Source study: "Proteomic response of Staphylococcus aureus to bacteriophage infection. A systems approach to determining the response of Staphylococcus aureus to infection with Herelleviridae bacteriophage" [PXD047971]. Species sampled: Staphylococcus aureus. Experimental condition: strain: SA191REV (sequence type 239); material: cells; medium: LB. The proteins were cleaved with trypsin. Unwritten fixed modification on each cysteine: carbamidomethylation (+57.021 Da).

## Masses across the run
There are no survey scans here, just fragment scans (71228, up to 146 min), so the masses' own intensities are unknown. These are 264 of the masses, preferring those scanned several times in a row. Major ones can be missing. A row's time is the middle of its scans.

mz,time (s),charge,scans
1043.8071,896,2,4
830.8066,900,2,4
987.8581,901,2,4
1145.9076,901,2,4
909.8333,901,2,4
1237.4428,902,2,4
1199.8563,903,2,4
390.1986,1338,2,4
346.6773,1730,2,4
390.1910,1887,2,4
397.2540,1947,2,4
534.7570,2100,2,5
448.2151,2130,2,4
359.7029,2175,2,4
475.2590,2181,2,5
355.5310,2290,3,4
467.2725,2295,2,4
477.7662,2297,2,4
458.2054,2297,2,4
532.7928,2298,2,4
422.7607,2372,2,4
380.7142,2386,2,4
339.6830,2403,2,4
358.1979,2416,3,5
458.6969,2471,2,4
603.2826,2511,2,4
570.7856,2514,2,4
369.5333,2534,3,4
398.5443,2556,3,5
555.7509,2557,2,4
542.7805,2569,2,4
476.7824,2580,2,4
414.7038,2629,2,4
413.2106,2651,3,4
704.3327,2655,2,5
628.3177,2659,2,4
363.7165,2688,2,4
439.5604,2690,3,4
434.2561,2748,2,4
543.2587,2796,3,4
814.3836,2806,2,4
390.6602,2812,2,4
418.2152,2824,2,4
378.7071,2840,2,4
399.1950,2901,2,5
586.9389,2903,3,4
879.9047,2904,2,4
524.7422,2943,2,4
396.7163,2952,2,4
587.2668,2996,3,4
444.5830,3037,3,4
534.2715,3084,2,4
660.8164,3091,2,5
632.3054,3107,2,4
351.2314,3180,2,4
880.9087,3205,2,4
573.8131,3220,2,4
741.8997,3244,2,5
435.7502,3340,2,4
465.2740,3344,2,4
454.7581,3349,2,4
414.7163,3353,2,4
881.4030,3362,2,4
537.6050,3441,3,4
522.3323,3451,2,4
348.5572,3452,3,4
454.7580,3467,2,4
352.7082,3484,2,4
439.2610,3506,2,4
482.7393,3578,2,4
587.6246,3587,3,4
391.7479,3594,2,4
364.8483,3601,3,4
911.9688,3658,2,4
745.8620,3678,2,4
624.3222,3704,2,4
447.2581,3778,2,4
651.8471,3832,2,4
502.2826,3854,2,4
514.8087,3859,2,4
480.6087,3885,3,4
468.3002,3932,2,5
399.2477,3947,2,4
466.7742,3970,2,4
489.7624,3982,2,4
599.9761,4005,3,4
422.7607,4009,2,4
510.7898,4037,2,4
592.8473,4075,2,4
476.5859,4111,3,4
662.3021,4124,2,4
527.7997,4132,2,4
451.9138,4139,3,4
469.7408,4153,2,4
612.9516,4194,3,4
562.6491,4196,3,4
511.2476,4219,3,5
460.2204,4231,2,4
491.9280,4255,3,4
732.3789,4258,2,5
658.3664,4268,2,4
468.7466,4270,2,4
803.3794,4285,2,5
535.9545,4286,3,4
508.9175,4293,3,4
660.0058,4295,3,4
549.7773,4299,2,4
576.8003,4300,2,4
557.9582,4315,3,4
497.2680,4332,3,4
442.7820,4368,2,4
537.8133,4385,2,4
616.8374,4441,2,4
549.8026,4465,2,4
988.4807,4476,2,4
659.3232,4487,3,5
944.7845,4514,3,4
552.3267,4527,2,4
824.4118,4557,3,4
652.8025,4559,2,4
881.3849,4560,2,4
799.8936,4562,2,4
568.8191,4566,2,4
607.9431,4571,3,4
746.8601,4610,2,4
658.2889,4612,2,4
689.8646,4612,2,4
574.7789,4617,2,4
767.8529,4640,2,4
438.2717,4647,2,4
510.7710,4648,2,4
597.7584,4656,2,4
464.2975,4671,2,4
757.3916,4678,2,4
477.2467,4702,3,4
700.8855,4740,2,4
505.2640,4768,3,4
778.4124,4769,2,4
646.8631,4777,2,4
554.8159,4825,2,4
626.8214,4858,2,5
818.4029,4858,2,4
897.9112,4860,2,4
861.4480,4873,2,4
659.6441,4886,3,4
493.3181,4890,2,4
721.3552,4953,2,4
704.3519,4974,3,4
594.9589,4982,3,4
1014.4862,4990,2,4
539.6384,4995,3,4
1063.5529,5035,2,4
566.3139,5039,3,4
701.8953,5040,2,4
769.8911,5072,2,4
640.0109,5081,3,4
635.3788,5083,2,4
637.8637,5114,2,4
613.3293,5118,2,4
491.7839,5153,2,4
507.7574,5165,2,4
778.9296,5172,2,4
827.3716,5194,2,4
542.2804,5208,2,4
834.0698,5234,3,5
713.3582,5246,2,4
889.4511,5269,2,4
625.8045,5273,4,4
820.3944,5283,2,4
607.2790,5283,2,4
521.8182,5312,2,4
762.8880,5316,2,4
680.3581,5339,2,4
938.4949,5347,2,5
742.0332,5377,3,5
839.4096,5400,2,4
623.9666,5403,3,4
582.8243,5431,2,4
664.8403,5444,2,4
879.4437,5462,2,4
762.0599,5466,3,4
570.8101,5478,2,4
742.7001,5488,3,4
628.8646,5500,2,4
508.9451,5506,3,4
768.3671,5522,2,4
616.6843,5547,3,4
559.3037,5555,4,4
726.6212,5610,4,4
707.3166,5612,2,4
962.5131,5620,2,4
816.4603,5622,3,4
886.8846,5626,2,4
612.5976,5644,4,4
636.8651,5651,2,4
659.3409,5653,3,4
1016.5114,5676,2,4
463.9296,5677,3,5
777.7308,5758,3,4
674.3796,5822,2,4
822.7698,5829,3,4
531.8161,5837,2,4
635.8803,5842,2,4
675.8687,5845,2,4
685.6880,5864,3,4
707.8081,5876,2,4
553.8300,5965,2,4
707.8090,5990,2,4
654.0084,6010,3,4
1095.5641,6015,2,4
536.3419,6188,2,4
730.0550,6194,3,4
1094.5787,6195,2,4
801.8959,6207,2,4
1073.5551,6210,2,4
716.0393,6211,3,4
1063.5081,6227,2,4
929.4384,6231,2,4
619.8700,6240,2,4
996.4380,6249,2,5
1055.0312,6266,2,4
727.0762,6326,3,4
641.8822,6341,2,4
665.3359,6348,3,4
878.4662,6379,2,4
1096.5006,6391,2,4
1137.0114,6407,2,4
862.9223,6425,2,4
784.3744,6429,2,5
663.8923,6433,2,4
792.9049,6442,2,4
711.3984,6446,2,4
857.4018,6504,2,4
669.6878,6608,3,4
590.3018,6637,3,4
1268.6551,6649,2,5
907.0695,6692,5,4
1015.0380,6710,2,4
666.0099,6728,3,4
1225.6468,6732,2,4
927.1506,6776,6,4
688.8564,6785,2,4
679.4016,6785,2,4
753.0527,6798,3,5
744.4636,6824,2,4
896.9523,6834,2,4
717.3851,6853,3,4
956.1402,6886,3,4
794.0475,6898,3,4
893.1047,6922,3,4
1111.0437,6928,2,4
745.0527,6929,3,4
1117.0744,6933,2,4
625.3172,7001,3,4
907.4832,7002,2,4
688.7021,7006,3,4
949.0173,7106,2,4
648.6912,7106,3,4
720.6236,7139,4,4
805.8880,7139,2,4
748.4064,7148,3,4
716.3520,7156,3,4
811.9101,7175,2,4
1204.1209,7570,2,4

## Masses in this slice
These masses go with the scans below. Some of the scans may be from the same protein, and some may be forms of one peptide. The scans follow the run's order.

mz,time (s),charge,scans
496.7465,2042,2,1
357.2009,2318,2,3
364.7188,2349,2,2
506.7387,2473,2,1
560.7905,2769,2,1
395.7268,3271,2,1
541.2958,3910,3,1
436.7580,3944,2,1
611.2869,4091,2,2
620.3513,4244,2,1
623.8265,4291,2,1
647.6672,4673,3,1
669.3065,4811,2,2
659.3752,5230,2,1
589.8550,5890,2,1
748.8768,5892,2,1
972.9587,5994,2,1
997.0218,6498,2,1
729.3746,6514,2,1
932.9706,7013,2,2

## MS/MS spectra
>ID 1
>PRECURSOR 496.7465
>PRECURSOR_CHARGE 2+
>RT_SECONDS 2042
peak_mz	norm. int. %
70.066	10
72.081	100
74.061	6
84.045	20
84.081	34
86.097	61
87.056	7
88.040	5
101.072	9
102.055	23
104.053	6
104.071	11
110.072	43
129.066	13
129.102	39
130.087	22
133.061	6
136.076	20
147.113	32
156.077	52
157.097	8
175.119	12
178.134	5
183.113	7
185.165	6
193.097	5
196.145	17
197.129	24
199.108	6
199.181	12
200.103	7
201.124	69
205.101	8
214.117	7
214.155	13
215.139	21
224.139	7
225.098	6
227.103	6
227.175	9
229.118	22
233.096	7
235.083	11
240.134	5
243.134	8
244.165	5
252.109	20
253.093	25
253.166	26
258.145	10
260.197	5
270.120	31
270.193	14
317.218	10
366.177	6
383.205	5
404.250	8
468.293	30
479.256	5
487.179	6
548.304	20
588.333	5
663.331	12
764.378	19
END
Top candidate: VETN(deam)GSSGIK, probability 99%
Peak annotations: 147.113 is y1 +K, 260.197 is y2 +I, 317.218 is y3 +G, 404.250 is y4 +S, 548.304 is y6 +GS, 663.331 is y7 +N(deam), 764.378 is y8 +T, 229.118 is b2 +VE, 129.102 is y1-H2O, 130.087 is y1-NH3, 201.124 is a2, 240.134 is internal SGI-H2O, 258.145 is internal SGI, 72.081 is immonium V, 74.061 is immonium T, 84.045 is immonium E-H2O, 84.081 is immonium K-NH3, 86.097 is immonium L/I, 102.055 is immonium E

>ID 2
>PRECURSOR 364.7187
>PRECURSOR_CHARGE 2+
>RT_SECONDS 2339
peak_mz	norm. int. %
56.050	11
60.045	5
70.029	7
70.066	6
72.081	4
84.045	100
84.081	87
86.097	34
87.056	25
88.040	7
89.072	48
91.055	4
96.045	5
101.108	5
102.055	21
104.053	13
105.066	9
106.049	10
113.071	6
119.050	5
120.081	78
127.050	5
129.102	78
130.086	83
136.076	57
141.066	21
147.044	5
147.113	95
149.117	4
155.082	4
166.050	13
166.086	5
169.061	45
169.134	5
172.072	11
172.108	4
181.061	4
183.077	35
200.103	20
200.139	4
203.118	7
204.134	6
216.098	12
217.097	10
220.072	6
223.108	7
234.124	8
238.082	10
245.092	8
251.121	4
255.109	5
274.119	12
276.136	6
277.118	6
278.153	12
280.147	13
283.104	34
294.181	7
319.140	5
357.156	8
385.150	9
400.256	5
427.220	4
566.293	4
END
Top candidate: SQIPVGK, probability 85%
Peak annotations: 147.113 is y1 +K, 204.134 is y2 +G, 400.256 is y4 +PV, 216.098 is b2 +SQ, 129.102 is y1-H2O, 130.086 is y1-NH3, 60.045 is a1, 70.066 is immonium P, 72.081 is immonium V, 84.045 is immonium Q-NH3, 84.081 is immonium K-NH3, 86.097 is immonium L/I, 101.108 is immonium K

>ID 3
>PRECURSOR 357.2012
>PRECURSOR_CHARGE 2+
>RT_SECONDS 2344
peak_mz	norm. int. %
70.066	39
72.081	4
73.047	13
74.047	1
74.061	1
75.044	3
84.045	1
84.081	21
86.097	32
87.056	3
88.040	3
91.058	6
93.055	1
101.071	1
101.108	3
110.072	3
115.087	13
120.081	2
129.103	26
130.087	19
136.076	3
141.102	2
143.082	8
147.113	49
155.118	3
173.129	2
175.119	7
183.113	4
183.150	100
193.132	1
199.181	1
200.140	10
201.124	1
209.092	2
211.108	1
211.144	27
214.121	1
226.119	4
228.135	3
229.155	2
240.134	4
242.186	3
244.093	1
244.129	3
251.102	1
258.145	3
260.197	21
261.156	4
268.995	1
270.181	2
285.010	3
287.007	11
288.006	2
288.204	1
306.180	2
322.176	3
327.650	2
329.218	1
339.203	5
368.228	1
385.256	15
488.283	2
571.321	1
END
Top candidate: AAADPLR, probability 50%
Peak annotations: 175.119 is y1 +R, 288.204 is y2 +L, 385.256 is y3 +P, 571.321 is y5 +AD, 143.082 is b2 +AA, 214.121 is b3 +A, 368.228 is y3-NH3, 115.087 is a2, 70.066 is immonium P, 86.097 is immonium L/I, 88.040 is immonium D

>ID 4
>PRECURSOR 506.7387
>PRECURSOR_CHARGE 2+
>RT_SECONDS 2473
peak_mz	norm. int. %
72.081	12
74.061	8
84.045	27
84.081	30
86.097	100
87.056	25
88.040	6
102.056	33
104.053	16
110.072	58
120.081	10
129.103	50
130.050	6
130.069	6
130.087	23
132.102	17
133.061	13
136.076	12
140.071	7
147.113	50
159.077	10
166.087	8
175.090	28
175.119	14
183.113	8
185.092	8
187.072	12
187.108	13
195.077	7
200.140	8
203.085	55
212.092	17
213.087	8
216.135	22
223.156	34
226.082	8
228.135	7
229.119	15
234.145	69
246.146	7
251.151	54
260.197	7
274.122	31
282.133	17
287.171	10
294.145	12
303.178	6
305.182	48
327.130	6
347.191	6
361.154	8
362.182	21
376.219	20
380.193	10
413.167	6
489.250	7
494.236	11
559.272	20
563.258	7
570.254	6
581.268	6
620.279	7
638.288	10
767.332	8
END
Top candidate: HLENSGENL, probability 99%
Peak annotations: 132.102 is y1 +L, 246.146 is y2 +N, 251.151 is b2 +HL, 380.193 is b3 +E, 494.236 is b4 +N, 581.268 is b5 +S, 638.288 is b6 +G, 767.332 is b7 +E, 228.135 is y2-H2O, 229.119 is y2-NH3, 362.182 is b3-H2O, 563.258 is b5-H2O, 282.133 is b5-H2O^2, 620.279 is b6-H2O, 223.156 is a2, 84.045 is immonium E-H2O, 86.097 is immonium L/I, 87.056 is immonium N, 102.056 is immonium E, 110.072 is immonium H

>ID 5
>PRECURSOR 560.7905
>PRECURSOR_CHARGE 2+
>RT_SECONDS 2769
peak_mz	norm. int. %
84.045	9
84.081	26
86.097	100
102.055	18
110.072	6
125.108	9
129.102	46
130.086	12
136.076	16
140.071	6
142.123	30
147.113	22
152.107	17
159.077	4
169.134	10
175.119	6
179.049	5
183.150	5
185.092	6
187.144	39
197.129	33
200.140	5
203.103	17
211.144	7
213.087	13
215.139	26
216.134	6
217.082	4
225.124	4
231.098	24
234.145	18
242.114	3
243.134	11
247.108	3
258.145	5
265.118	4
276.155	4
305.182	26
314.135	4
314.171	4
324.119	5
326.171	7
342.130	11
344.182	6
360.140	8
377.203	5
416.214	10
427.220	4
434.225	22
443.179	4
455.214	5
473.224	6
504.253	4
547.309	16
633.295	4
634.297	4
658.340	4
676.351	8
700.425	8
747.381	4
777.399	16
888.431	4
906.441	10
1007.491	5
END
Top candidate: LTETEIEASK, probability 99%
Peak annotations: 147.113 is y1 +K, 234.145 is y2 +S, 305.182 is y3 +A, 434.225 is y4 +E, 547.309 is y5 +I, 676.351 is y6 +E, 777.399 is y7 +T, 906.441 is y8 +E, 1007.491 is y9 +T, 504.253 is y9^2, 215.139 is b2 +LT, 344.182 is b3 +E, 129.102 is y1-H2O, 130.086 is y1-NH3, 216.134 is y2-H2O, 416.214 is y4-H2O, 658.340 is y6-H2O, 888.431 is y8-H2O, 197.129 is b2-H2O, 326.171 is b3-H2O, 427.220 is b4-H2O, 187.144 is a2, 159.077 is internal AS, 203.103 is internal TE-CO, 213.087 is internal TE-H2O, 225.124 is internal EI-H2O, 231.098 is internal TE, 243.134 is internal EI, 314.171 is internal IEA, 342.130 is internal ETE-H2O, 360.140 is internal ETE, 473.224 is internal ETEI, 84.045 is immonium E-H2O, 84.081 is immonium K-NH3, 86.097 is immonium L/I, 102.055 is immonium E

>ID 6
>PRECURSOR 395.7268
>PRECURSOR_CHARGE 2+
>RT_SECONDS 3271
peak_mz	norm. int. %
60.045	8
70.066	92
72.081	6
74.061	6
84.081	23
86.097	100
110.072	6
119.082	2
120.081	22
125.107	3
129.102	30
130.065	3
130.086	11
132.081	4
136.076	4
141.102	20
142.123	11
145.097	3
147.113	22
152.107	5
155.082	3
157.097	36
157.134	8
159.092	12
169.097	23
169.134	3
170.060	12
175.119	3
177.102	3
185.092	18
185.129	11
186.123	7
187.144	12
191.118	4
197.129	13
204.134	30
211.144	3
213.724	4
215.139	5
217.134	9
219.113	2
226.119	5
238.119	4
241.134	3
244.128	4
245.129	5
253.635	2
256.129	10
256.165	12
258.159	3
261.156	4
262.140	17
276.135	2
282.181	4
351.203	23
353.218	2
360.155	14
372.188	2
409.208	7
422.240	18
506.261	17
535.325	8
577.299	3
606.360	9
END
Top candidate: SPAIAFGK, probability 99%
Peak annotations: 147.113 is y1 +K, 204.134 is y2 +G, 351.203 is y3 +F, 422.240 is y4 +A, 535.325 is y5 +I, 606.360 is y6 +A, 185.092 is b2 +SP, 256.129 is b3 +A, 129.102 is y1-H2O, 130.086 is y1-NH3, 186.123 is y2-H2O, 238.119 is b3-H2O, 60.045 is a1, 157.097 is a2, 141.102 is internal PA-CO, 157.134 is internal AI-CO, 169.097 is internal PA, 185.129 is internal AI, 191.118 is internal AF-CO, 219.113 is internal AF, 256.165 is internal AIA, 276.135 is internal AFG, 282.181 is internal PAI, 353.218 is internal PAIA, 70.066 is immonium P, 84.081 is immonium K-NH3, 86.097 is immonium L/I, 120.081 is immonium F

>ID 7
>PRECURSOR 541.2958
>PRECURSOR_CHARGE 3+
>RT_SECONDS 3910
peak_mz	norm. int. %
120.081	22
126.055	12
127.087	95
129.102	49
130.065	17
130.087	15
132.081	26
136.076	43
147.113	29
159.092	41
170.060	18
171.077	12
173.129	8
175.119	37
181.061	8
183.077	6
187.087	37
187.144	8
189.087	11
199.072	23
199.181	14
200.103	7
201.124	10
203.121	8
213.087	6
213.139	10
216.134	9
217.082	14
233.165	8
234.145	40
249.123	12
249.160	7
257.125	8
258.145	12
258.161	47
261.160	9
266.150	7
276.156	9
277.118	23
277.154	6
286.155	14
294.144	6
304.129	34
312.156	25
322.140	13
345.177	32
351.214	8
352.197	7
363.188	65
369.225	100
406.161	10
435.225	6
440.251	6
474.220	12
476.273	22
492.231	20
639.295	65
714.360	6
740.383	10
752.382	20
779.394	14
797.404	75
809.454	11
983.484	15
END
Top candidate: AQGIKPDVVMVDPPR, probability 90%
Peak annotations: 175.119 is y1 +R, 369.225 is y3 +PP, 714.360 is y6 +MVD, 200.103 is b2 +AQ, 257.125 is b3 +G, 809.454 is b8, 351.214 is y3-H2O, 183.077 is b2-NH3, 352.197 is b4-H2O

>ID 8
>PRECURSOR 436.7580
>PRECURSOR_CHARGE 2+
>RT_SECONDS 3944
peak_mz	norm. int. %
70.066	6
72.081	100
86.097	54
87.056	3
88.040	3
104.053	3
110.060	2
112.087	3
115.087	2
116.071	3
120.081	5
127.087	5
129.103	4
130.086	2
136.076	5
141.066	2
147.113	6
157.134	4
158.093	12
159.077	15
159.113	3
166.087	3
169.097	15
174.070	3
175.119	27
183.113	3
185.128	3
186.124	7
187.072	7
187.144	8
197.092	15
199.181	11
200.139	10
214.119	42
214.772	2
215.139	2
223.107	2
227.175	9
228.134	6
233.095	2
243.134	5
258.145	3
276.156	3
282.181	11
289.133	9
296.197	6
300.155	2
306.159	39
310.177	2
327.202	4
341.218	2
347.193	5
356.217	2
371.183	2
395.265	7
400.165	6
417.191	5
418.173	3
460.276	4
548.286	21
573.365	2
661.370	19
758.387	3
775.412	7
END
Top candidate: DALLLAEK, probability 99%
Peak annotations: 147.113 is y1 +K, 276.156 is y2 +E, 347.193 is y3 +A, 460.276 is y4 +L, 573.365 is y5 +L, 187.072 is b2 +DA, 300.155 is b3 +L, 129.103 is y1-H2O, 130.086 is y1-NH3, 258.145 is y2-H2O, 88.040 is a1, 159.077 is a2, 86.097 is immonium L/I

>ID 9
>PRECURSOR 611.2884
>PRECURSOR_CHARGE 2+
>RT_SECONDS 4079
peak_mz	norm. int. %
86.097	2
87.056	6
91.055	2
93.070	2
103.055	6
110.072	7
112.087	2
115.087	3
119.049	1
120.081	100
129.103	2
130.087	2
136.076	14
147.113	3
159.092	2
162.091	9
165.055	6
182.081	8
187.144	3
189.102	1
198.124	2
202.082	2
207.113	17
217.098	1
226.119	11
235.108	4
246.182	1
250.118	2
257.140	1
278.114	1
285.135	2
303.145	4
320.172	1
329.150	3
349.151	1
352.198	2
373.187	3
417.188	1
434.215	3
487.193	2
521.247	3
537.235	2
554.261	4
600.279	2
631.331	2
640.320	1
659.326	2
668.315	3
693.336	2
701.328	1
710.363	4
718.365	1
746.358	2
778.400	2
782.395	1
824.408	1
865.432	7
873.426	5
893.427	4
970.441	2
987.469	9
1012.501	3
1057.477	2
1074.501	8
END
Top candidate: YFSNRMFEK, probability 95%
Peak annotations: 147.113 is y1 +K, 554.261 is y4 +MFE, 710.363 is y5 +R, 824.408 is y6 +N, 668.315 is b5, 129.103 is y1-H2O, 130.087 is y1-NH3, 537.235 is y4-NH3, 693.336 is y5-NH3, 893.427 is y7-H2O, 521.247 is y8-NH3^2, 640.320 is a5, 202.082 is internal SN, 207.113 is internal FS-CO, 217.098 is internal FS-H2O, 235.108 is internal FS, 349.151 is internal FSN, 87.056 is immonium N, 112.087 is immonium R-NH3, 120.081 is immonium F, 136.076 is immonium Y

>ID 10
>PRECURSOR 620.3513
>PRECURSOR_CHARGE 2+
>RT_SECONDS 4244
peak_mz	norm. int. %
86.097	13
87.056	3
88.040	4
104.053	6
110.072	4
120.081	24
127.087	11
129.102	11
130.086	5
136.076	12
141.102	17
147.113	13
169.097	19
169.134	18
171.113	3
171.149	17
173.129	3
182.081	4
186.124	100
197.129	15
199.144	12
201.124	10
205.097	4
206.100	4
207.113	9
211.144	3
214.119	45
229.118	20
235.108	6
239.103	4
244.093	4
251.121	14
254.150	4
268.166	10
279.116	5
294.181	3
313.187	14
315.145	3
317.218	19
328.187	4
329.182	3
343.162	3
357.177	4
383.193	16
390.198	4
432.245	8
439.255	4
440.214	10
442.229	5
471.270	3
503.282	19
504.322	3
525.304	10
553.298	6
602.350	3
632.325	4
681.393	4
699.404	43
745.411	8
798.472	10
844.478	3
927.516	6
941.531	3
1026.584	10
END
Top candidate: NVVEVPVADGIK, probability 99%
Peak annotations: 147.113 is y1 +K, 317.218 is y3 +GI, 432.245 is y4 +D, 503.282 is y5 +A, 602.350 is y6 +V, 699.404 is y7 +P, 798.472 is y8 +V, 927.516 is y9 +E, 1026.584 is y10 +V, 214.119 is b2 +NV, 313.187 is b3 +V, 442.229 is b4 +E, 129.102 is y1-H2O, 130.086 is y1-NH3, 681.393 is y7-H2O, 87.056 is a1, 186.124 is a2, 169.134 is internal VP-CO, 171.113 is internal VA, 171.149 is internal VV-CO, 197.129 is internal VP, 199.144 is internal VV, 201.124 is internal VE-CO, 229.118 is internal VE, 244.093 is internal ADG, 268.166 is internal PVA, 328.187 is internal VVE, 343.162 is internal VADG, 357.177 is internal ADGI, 383.193 is internal PVAD, 440.214 is internal PVADG, 553.298 is internal PVADGI, 86.097 is immonium L/I, 88.040 is immonium D

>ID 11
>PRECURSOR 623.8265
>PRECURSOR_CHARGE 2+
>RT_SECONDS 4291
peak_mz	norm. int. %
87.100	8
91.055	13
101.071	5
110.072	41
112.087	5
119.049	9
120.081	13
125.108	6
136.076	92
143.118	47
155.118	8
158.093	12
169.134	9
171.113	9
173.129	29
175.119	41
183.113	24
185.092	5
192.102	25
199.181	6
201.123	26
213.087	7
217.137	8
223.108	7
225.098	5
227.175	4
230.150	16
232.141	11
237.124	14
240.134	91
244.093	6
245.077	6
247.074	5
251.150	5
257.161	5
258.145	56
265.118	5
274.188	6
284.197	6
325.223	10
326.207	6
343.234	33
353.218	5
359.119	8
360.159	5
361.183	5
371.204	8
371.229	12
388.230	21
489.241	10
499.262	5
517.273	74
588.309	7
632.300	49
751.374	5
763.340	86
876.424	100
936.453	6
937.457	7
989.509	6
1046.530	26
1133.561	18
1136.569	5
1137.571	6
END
Top candidate: LSGILMDENVR, probability 99%
Peak annotations: 175.119 is y1 +R, 274.188 is y2 +V, 388.230 is y3 +N, 517.273 is y4 +E, 632.300 is y5 +D, 763.340 is y6 +M, 876.424 is y7 +L, 989.509 is y8 +I, 1046.530 is y9 +G, 1133.561 is y10 +S, 201.123 is b2 +LS, 258.145 is b3 +G, 371.229 is b4 +I, 158.093 is y1-NH3, 257.161 is y2-NH3, 371.204 is y3-NH3, 499.262 is y4-H2O, 183.113 is b2-H2O, 240.134 is b3-H2O, 353.218 is b4-H2O, 173.129 is a2, 230.150 is a3, 343.234 is a4, 143.118 is internal GI-CO, 171.113 is internal GI, 199.181 is internal IL-CO, 227.175 is internal IL, 244.093 is internal EN, 245.077 is internal DE, 247.074 is internal MD, 284.197 is internal GIL, 359.119 is internal DEN, 360.159 is internal LMD, 112.087 is immonium R-NH3

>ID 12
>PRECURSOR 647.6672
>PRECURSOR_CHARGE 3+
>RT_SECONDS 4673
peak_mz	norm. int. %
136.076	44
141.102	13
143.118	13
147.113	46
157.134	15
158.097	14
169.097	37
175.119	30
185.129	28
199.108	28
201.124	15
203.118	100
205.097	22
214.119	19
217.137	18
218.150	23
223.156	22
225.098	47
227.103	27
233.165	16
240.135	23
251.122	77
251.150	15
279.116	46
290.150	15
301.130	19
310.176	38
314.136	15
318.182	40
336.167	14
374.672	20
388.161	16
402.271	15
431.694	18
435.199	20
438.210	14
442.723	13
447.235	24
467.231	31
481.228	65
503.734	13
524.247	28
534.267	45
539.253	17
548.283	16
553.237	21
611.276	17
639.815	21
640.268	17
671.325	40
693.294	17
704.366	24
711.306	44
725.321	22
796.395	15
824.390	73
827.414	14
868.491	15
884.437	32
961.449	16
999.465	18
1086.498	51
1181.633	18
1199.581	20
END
Top candidate: FMIAAPEGGAQTHLDALAK, probability 90%
Peak annotations: 147.113 is y1 +K, 218.150 is y2 +A, 402.271 is y4 +AL, 868.491 is y8, 1181.633 is y12, 704.366 is y14^2 +PE, 279.116 is b2 +FM, 201.124 is y2-NH3, 251.122 is a2

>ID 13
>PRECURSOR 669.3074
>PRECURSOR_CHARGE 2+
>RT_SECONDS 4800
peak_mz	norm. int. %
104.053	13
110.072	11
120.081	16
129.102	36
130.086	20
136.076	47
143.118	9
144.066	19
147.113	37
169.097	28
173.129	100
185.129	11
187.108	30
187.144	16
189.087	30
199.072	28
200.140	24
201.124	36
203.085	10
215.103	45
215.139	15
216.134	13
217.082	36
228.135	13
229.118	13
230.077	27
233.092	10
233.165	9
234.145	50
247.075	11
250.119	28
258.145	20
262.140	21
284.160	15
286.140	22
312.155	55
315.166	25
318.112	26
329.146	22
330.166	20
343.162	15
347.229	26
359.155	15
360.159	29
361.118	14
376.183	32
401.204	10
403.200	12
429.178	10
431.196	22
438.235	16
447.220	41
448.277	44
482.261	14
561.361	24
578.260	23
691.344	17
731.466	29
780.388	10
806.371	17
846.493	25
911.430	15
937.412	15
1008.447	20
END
Top candidate: DTIAMDLMANDK, probability 99%
Peak annotations: 147.113 is y1 +K, 262.140 is y2 +D, 376.183 is y3 +N, 447.220 is y4 +A, 578.260 is y5 +M, 691.344 is y6 +L, 806.371 is y7 +D, 937.412 is y8 +M, 1008.447 is y9 +A, 217.082 is b2 +DT, 330.166 is b3 +I, 401.204 is b4 +A, 129.102 is y1-H2O, 130.086 is y1-NH3, 359.155 is y3-NH3, 199.072 is b2-H2O, 312.155 is b3-H2O, 189.087 is a2, 318.112 is internal AMD, 360.159 is internal MDL, 431.196 is internal IAMD, 104.053 is immonium M

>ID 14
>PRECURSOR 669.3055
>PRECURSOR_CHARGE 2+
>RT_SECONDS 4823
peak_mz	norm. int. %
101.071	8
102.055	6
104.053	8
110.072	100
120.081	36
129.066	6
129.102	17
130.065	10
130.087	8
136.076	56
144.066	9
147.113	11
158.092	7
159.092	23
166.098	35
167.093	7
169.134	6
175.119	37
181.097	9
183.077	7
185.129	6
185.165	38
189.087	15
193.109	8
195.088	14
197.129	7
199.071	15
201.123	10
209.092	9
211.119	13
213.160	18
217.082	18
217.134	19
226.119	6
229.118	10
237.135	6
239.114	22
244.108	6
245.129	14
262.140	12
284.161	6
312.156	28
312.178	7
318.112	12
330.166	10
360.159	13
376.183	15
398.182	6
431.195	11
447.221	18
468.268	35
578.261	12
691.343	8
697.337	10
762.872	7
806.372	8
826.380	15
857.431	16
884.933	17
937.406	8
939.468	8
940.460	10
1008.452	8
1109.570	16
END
The same precursor as scan 13 and at about the same time. The peaks in common include scan 13's y2, y3, y4, y5, y6, y7, y8 and y9.
Top candidate: DTIAMDLMANDK, probability 99%
Peak annotations: 147.113 is y1 +K, 262.140 is y2 +D, 376.183 is y3 +N, 447.221 is y4 +A, 578.261 is y5 +M, 691.343 is y6 +L, 806.372 is y7 +D, 937.406 is y8 +M, 1008.452 is y9 +A, 217.082 is b2 +DT, 330.166 is b3 +I, 129.102 is y1-H2O, 130.087 is y1-NH3, 199.071 is b2-H2O, 312.156 is b3-H2O, 189.087 is a2, 318.112 is internal AMD, 360.159 is internal MDL, 431.195 is internal IAMD, 104.053 is immonium M

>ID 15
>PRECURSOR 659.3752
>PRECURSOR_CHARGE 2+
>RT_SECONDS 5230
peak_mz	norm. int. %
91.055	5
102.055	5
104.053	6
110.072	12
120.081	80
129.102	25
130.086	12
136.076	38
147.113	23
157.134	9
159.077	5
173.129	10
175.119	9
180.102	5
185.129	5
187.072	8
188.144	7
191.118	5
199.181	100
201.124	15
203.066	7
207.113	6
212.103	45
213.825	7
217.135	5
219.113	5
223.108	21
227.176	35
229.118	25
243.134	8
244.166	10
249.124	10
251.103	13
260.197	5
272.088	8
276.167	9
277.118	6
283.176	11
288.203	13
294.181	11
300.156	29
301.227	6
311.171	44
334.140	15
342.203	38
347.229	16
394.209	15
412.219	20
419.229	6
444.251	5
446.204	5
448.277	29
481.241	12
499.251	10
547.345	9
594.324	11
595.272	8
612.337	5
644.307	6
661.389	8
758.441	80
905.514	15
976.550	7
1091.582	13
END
Top candidate: ILDAFPNVTSIK, probability 99%
Peak annotations: 147.113 is y1 +K, 260.197 is y2 +I, 347.229 is y3 +S, 448.277 is y4 +T, 547.345 is y5 +V, 661.389 is y6 +N, 758.441 is y7 +P, 905.514 is y8 +F, 976.550 is y9 +A, 1091.582 is y10 +D, 227.176 is b2 +IL, 342.203 is b3 +D, 129.102 is y1-H2O, 130.086 is y1-NH3, 444.251 is y8-H2O^2, 594.324 is y11-NH3^2, 199.181 is a2, 159.077 is internal DA-CO, 173.129 is internal VT-CO, 187.072 is internal DA, 191.118 is internal AF-CO, 201.124 is internal VT, 212.103 is internal PN, 219.113 is internal AF, 229.118 is internal LD, 300.156 is internal LDA, 311.171 is internal PNV, 334.140 is internal DAF, 412.219 is internal PNVT, 499.251 is internal PNVTS, 612.337 is internal PNVTSI, 120.081 is immonium F

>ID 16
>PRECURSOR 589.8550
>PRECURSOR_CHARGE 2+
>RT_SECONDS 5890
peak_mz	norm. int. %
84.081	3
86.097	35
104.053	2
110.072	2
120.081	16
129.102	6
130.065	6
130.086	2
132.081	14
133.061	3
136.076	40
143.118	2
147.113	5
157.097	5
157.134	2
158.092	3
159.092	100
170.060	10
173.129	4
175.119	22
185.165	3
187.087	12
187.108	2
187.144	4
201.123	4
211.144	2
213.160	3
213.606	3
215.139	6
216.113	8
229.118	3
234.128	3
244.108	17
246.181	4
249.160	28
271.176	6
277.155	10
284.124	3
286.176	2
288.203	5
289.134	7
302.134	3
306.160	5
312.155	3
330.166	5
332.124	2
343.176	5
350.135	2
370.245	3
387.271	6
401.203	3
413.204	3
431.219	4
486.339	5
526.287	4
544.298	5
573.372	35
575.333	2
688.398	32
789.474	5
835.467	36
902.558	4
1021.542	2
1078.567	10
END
Top candidate: none found
Some peaks fit a peptide that may have been co-isolated: VGWFDSVVLR (2+, m/z 589.32): 157.097 is b2, 175.119 is y1, 288.203 is y2, 343.176 is b3, 387.271 is y3, 486.339 is y4, 573.372 is y5, 688.398 is y6, 835.467 is y7, 1021.542 is y8, 1078.567 is y9

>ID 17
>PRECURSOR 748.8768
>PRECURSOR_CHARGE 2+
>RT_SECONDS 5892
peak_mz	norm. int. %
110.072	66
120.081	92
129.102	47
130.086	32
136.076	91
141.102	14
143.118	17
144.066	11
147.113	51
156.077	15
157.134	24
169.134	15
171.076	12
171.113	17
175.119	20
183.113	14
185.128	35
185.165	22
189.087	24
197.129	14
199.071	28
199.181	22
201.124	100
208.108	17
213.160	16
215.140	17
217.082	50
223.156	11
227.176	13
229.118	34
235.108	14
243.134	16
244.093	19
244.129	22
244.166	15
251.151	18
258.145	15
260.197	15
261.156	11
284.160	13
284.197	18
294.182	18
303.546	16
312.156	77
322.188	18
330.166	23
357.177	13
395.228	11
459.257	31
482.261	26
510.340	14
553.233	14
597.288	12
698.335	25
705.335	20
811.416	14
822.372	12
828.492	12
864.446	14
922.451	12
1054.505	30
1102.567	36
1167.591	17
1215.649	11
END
Top candidate: DTIIDQLTDSTFK, probability 99%
Peak annotations: 147.113 is y1 +K, 294.182 is y2 +F, 395.228 is y3 +T, 482.261 is y4 +S, 597.288 is y5 +D, 698.335 is y6 +T, 811.416 is y7 +L, 1054.505 is y9 +DQ, 1167.591 is y10 +I, 217.082 is b2 +DT, 330.166 is b3 +I, 129.102 is y1-H2O, 130.086 is y1-NH3, 922.451 is y8-NH3, 199.071 is b2-H2O, 312.156 is b3-H2O, 189.087 is a2, 357.177 is internal IDQ, 120.081 is immonium F

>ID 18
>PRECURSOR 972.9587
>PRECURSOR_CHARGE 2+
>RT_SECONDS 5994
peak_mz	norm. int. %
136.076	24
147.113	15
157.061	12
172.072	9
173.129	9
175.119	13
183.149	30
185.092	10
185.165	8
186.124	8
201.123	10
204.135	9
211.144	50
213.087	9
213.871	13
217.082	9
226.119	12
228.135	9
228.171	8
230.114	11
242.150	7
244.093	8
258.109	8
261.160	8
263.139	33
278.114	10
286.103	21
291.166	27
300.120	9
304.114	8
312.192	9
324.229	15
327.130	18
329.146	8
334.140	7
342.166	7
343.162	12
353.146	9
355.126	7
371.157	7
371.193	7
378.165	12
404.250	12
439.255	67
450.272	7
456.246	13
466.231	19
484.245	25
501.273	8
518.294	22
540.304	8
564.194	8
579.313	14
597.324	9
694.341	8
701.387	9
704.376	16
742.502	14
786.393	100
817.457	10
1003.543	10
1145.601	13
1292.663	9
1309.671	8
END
Top candidate: SSEYNAFAEQLWNIGSK via the M+1 peak, probability 85%; alternatively SSEYN(deam)AFAEQLWNIGSK, probability 15%
The extra dalton could be deamidation or an isotope peak.
Peak annotations, assuming the first: 147.113 is y1 +K, 291.166 is y3 +GS, 404.250 is y4 +I, 518.294 is y5 +N, 704.376 is y6 +W, 817.457 is y7 +L, 1145.601 is y10 +AEQ, 1292.663 is y11 +F, 304.114 is b3 +SSE, 157.061 is b2-H2O, 286.103 is b3-H2O, 564.194 is b5-NH3, 329.146 is internal AEQ, 371.193 is internal EQL, 136.076 is immonium Y

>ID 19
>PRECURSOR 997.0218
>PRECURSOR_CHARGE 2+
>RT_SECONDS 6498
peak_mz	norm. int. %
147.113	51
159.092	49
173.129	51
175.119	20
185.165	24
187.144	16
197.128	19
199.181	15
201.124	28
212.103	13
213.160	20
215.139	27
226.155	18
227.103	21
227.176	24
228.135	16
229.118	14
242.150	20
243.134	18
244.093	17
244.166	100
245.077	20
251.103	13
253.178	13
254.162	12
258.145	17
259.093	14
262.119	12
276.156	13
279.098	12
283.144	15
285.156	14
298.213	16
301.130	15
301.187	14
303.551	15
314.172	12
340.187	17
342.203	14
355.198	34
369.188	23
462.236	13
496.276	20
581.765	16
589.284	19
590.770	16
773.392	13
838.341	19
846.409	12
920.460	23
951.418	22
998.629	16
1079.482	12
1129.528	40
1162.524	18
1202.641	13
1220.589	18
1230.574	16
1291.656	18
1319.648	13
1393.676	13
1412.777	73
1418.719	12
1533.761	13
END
Top candidate: KGCDETFIQTLLTLEPK, probability 90%
Peak annotations: 147.113 is y1 +K, 244.166 is y2 +P, 838.341 is b7, 951.418 is b8 +I, 1079.482 is b9 +Q, 590.770 is b10^2 +T, 226.155 is y2-H2O, 355.198 is y3-H2O, 1162.524 is b10-H2O, 581.765 is b10-H2O^2, 340.187 is internal LEP

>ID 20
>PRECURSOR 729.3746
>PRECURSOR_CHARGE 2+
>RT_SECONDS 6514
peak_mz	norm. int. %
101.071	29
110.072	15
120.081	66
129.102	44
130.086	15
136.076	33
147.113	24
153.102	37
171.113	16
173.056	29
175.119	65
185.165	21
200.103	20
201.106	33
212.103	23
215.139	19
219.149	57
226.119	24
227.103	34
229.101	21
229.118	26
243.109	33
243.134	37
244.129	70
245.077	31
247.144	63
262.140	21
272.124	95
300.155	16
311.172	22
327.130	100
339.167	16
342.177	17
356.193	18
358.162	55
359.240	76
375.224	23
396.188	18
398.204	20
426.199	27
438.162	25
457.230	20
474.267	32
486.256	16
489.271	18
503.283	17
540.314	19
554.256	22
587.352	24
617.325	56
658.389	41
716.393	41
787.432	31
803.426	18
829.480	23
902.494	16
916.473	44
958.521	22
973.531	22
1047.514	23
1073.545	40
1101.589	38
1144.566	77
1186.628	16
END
Top candidate: N(deam)GVIDELVNQLDK, probability 98%
Peak annotations: 147.113 is y1 +K, 262.140 is y2 +D, 375.224 is y3 +L, 503.283 is y4 +Q, 617.325 is y5 +N, 716.393 is y6 +V, 829.480 is y7 +L, 958.521 is y8 +E, 1073.545 is y9 +D, 1186.628 is y10 +I, 173.056 is b2 +N(deam)G, 272.124 is b3 +V, 129.102 is y1-H2O, 130.086 is y1-NH3, 486.256 is y4-NH3, 244.129 is a3, 342.177 is internal VNQ, 356.193 is internal NQL, 358.162 is internal IDE, 457.230 is internal VIDE, 101.071 is immonium Q

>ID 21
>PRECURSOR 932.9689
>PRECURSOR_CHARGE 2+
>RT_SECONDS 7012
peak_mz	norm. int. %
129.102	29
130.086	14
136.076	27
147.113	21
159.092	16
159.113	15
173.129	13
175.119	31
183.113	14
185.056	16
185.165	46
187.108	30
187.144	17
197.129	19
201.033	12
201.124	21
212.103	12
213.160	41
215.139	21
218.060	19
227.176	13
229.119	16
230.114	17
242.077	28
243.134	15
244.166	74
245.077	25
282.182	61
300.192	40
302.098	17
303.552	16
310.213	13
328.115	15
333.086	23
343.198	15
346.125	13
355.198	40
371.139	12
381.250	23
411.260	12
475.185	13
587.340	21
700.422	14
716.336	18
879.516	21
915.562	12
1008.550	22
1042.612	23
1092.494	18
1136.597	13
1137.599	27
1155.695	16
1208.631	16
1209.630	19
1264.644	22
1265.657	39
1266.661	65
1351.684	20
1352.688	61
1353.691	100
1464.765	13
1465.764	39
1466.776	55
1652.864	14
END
Top candidate: GCDETFIQTLLTLEPK, probability 99%
Peak annotations: 147.113 is y1 +K, 244.166 is y2 +P, 587.340 is y5 +TLE, 700.422 is y6 +L, 1042.612 is y9 +QTL, 1155.695 is y10 +I, 218.060 is b2 +GC, 333.086 is b3 +D, 129.102 is y1-H2O, 130.086 is y1-NH3, 355.198 is y3-H2O

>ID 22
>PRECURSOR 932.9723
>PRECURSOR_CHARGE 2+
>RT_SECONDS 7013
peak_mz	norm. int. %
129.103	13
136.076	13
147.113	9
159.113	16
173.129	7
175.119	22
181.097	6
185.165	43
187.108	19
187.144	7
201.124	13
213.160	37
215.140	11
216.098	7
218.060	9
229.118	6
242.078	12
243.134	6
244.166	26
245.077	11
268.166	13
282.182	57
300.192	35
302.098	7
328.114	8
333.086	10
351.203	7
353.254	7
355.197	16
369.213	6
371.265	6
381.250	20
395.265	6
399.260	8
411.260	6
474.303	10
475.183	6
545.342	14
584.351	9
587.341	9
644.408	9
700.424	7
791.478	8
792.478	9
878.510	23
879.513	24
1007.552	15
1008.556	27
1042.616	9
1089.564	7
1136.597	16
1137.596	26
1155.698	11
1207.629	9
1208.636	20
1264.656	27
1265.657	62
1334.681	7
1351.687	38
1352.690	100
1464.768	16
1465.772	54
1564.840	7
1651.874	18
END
Same precursor as scan 21 and at about the same time. Shared peaks include scan 21's b2, b3, y1, y2, y5, y6, y9 and y10.
Top candidate: GCDETFIQTLLTLEPK, probability 90%
Peak annotations: 147.113 is y1 +K, 244.166 is y2 +P, 587.341 is y5 +TLE, 700.424 is y6 +L, 1042.616 is y9 +QTL, 1155.698 is y10 +I, 218.060 is b2 +GC, 333.086 is b3 +D, 129.103 is y1-H2O, 355.197 is y3-H2O

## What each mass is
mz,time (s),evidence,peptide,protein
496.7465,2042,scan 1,VETN(deam)GSSGIK,PTS system fructose-specific EIIABC component (A0A6N2ZFK6)
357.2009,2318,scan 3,AAADPLR (only a guess),"PTS system fructose-specific EIIABC component (A0A6N2ZFK6), if the peptide is right"
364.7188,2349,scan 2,SQIPVGK,SAV1897
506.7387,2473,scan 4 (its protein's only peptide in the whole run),HLENSGENL,Thiamine-binding protein domain-containing protein (A0A5S9I3Y3) (rests on one peptide)
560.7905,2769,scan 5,LTETEIEASK,PTS system fructose-specific EIIABC component (A0A6N2ZFK6)
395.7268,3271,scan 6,SPAIAFGK,PTS system fructose-specific EIIABC component (A0A6N2ZFK6)
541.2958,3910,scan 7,AQGIKPDVVMVDPPR,SAV1897
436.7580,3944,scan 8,DALLLAEK,SAV1897
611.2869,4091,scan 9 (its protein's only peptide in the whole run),YFSNRMFEK,Epidermin leader peptide processing serine protease EpiP (A0A6G4ITJ6) (rests on one peptide)
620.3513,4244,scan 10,NVVEVPVADGIK,PTS system fructose-specific EIIABC component (A0A6N2ZFK6)
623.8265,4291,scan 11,LSGILMDENVR,PTS system fructose-specific EIIABC component (A0A6N2ZFK6)
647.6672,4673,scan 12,FMIAAPEGGAQTHLDALAK,PTS system fructose-specific EIIABC component (A0A6N2ZFK6)
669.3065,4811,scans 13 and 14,DTIAMDLMANDK,PTS system fructose-specific EIIABC component (A0A6N2ZFK6)
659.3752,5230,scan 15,ILDAFPNVTSIK,SAV1897
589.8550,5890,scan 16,no label,-
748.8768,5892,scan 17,DTIIDQLTDSTFK,SAV1897
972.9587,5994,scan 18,SSEYNAFAEQLWNIGSK via the M+1 peak,PTS system fructose-specific EIIABC component (A0A6N2ZFK6)
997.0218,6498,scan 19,KGCDETFIQTLLTLEPK,SAV1897
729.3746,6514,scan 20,N(deam)GVIDELVNQLDK,PTS system fructose-specific EIIABC component (A0A6N2ZFK6)
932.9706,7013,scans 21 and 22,GCDETFIQTLLTLEPK,SAV1897

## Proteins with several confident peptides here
- Scans 1, 5, 6, 10, 11, 12, 13, 14, 18 and 20: 9 peptides of PTS system fructose-specific EIIABC component (fruA_1, A0A6N2ZFK6). These scans cover residues 10-34, 75-82, 101-130, 218-227, 258-269, 347-363 and 643-652 of its 656 residues. Scan 3 may belong here too.
- Scans 2, 7, 8, 15, 17, 19, 21 and 22: 7 peptides of Uncharacterized RNA methyltransferase SAV1897 (SAV1897, Q99SY9). These scans cover residues 132-138, 232-243, 266-278, 373-404 and 419-426 of its 453 residues.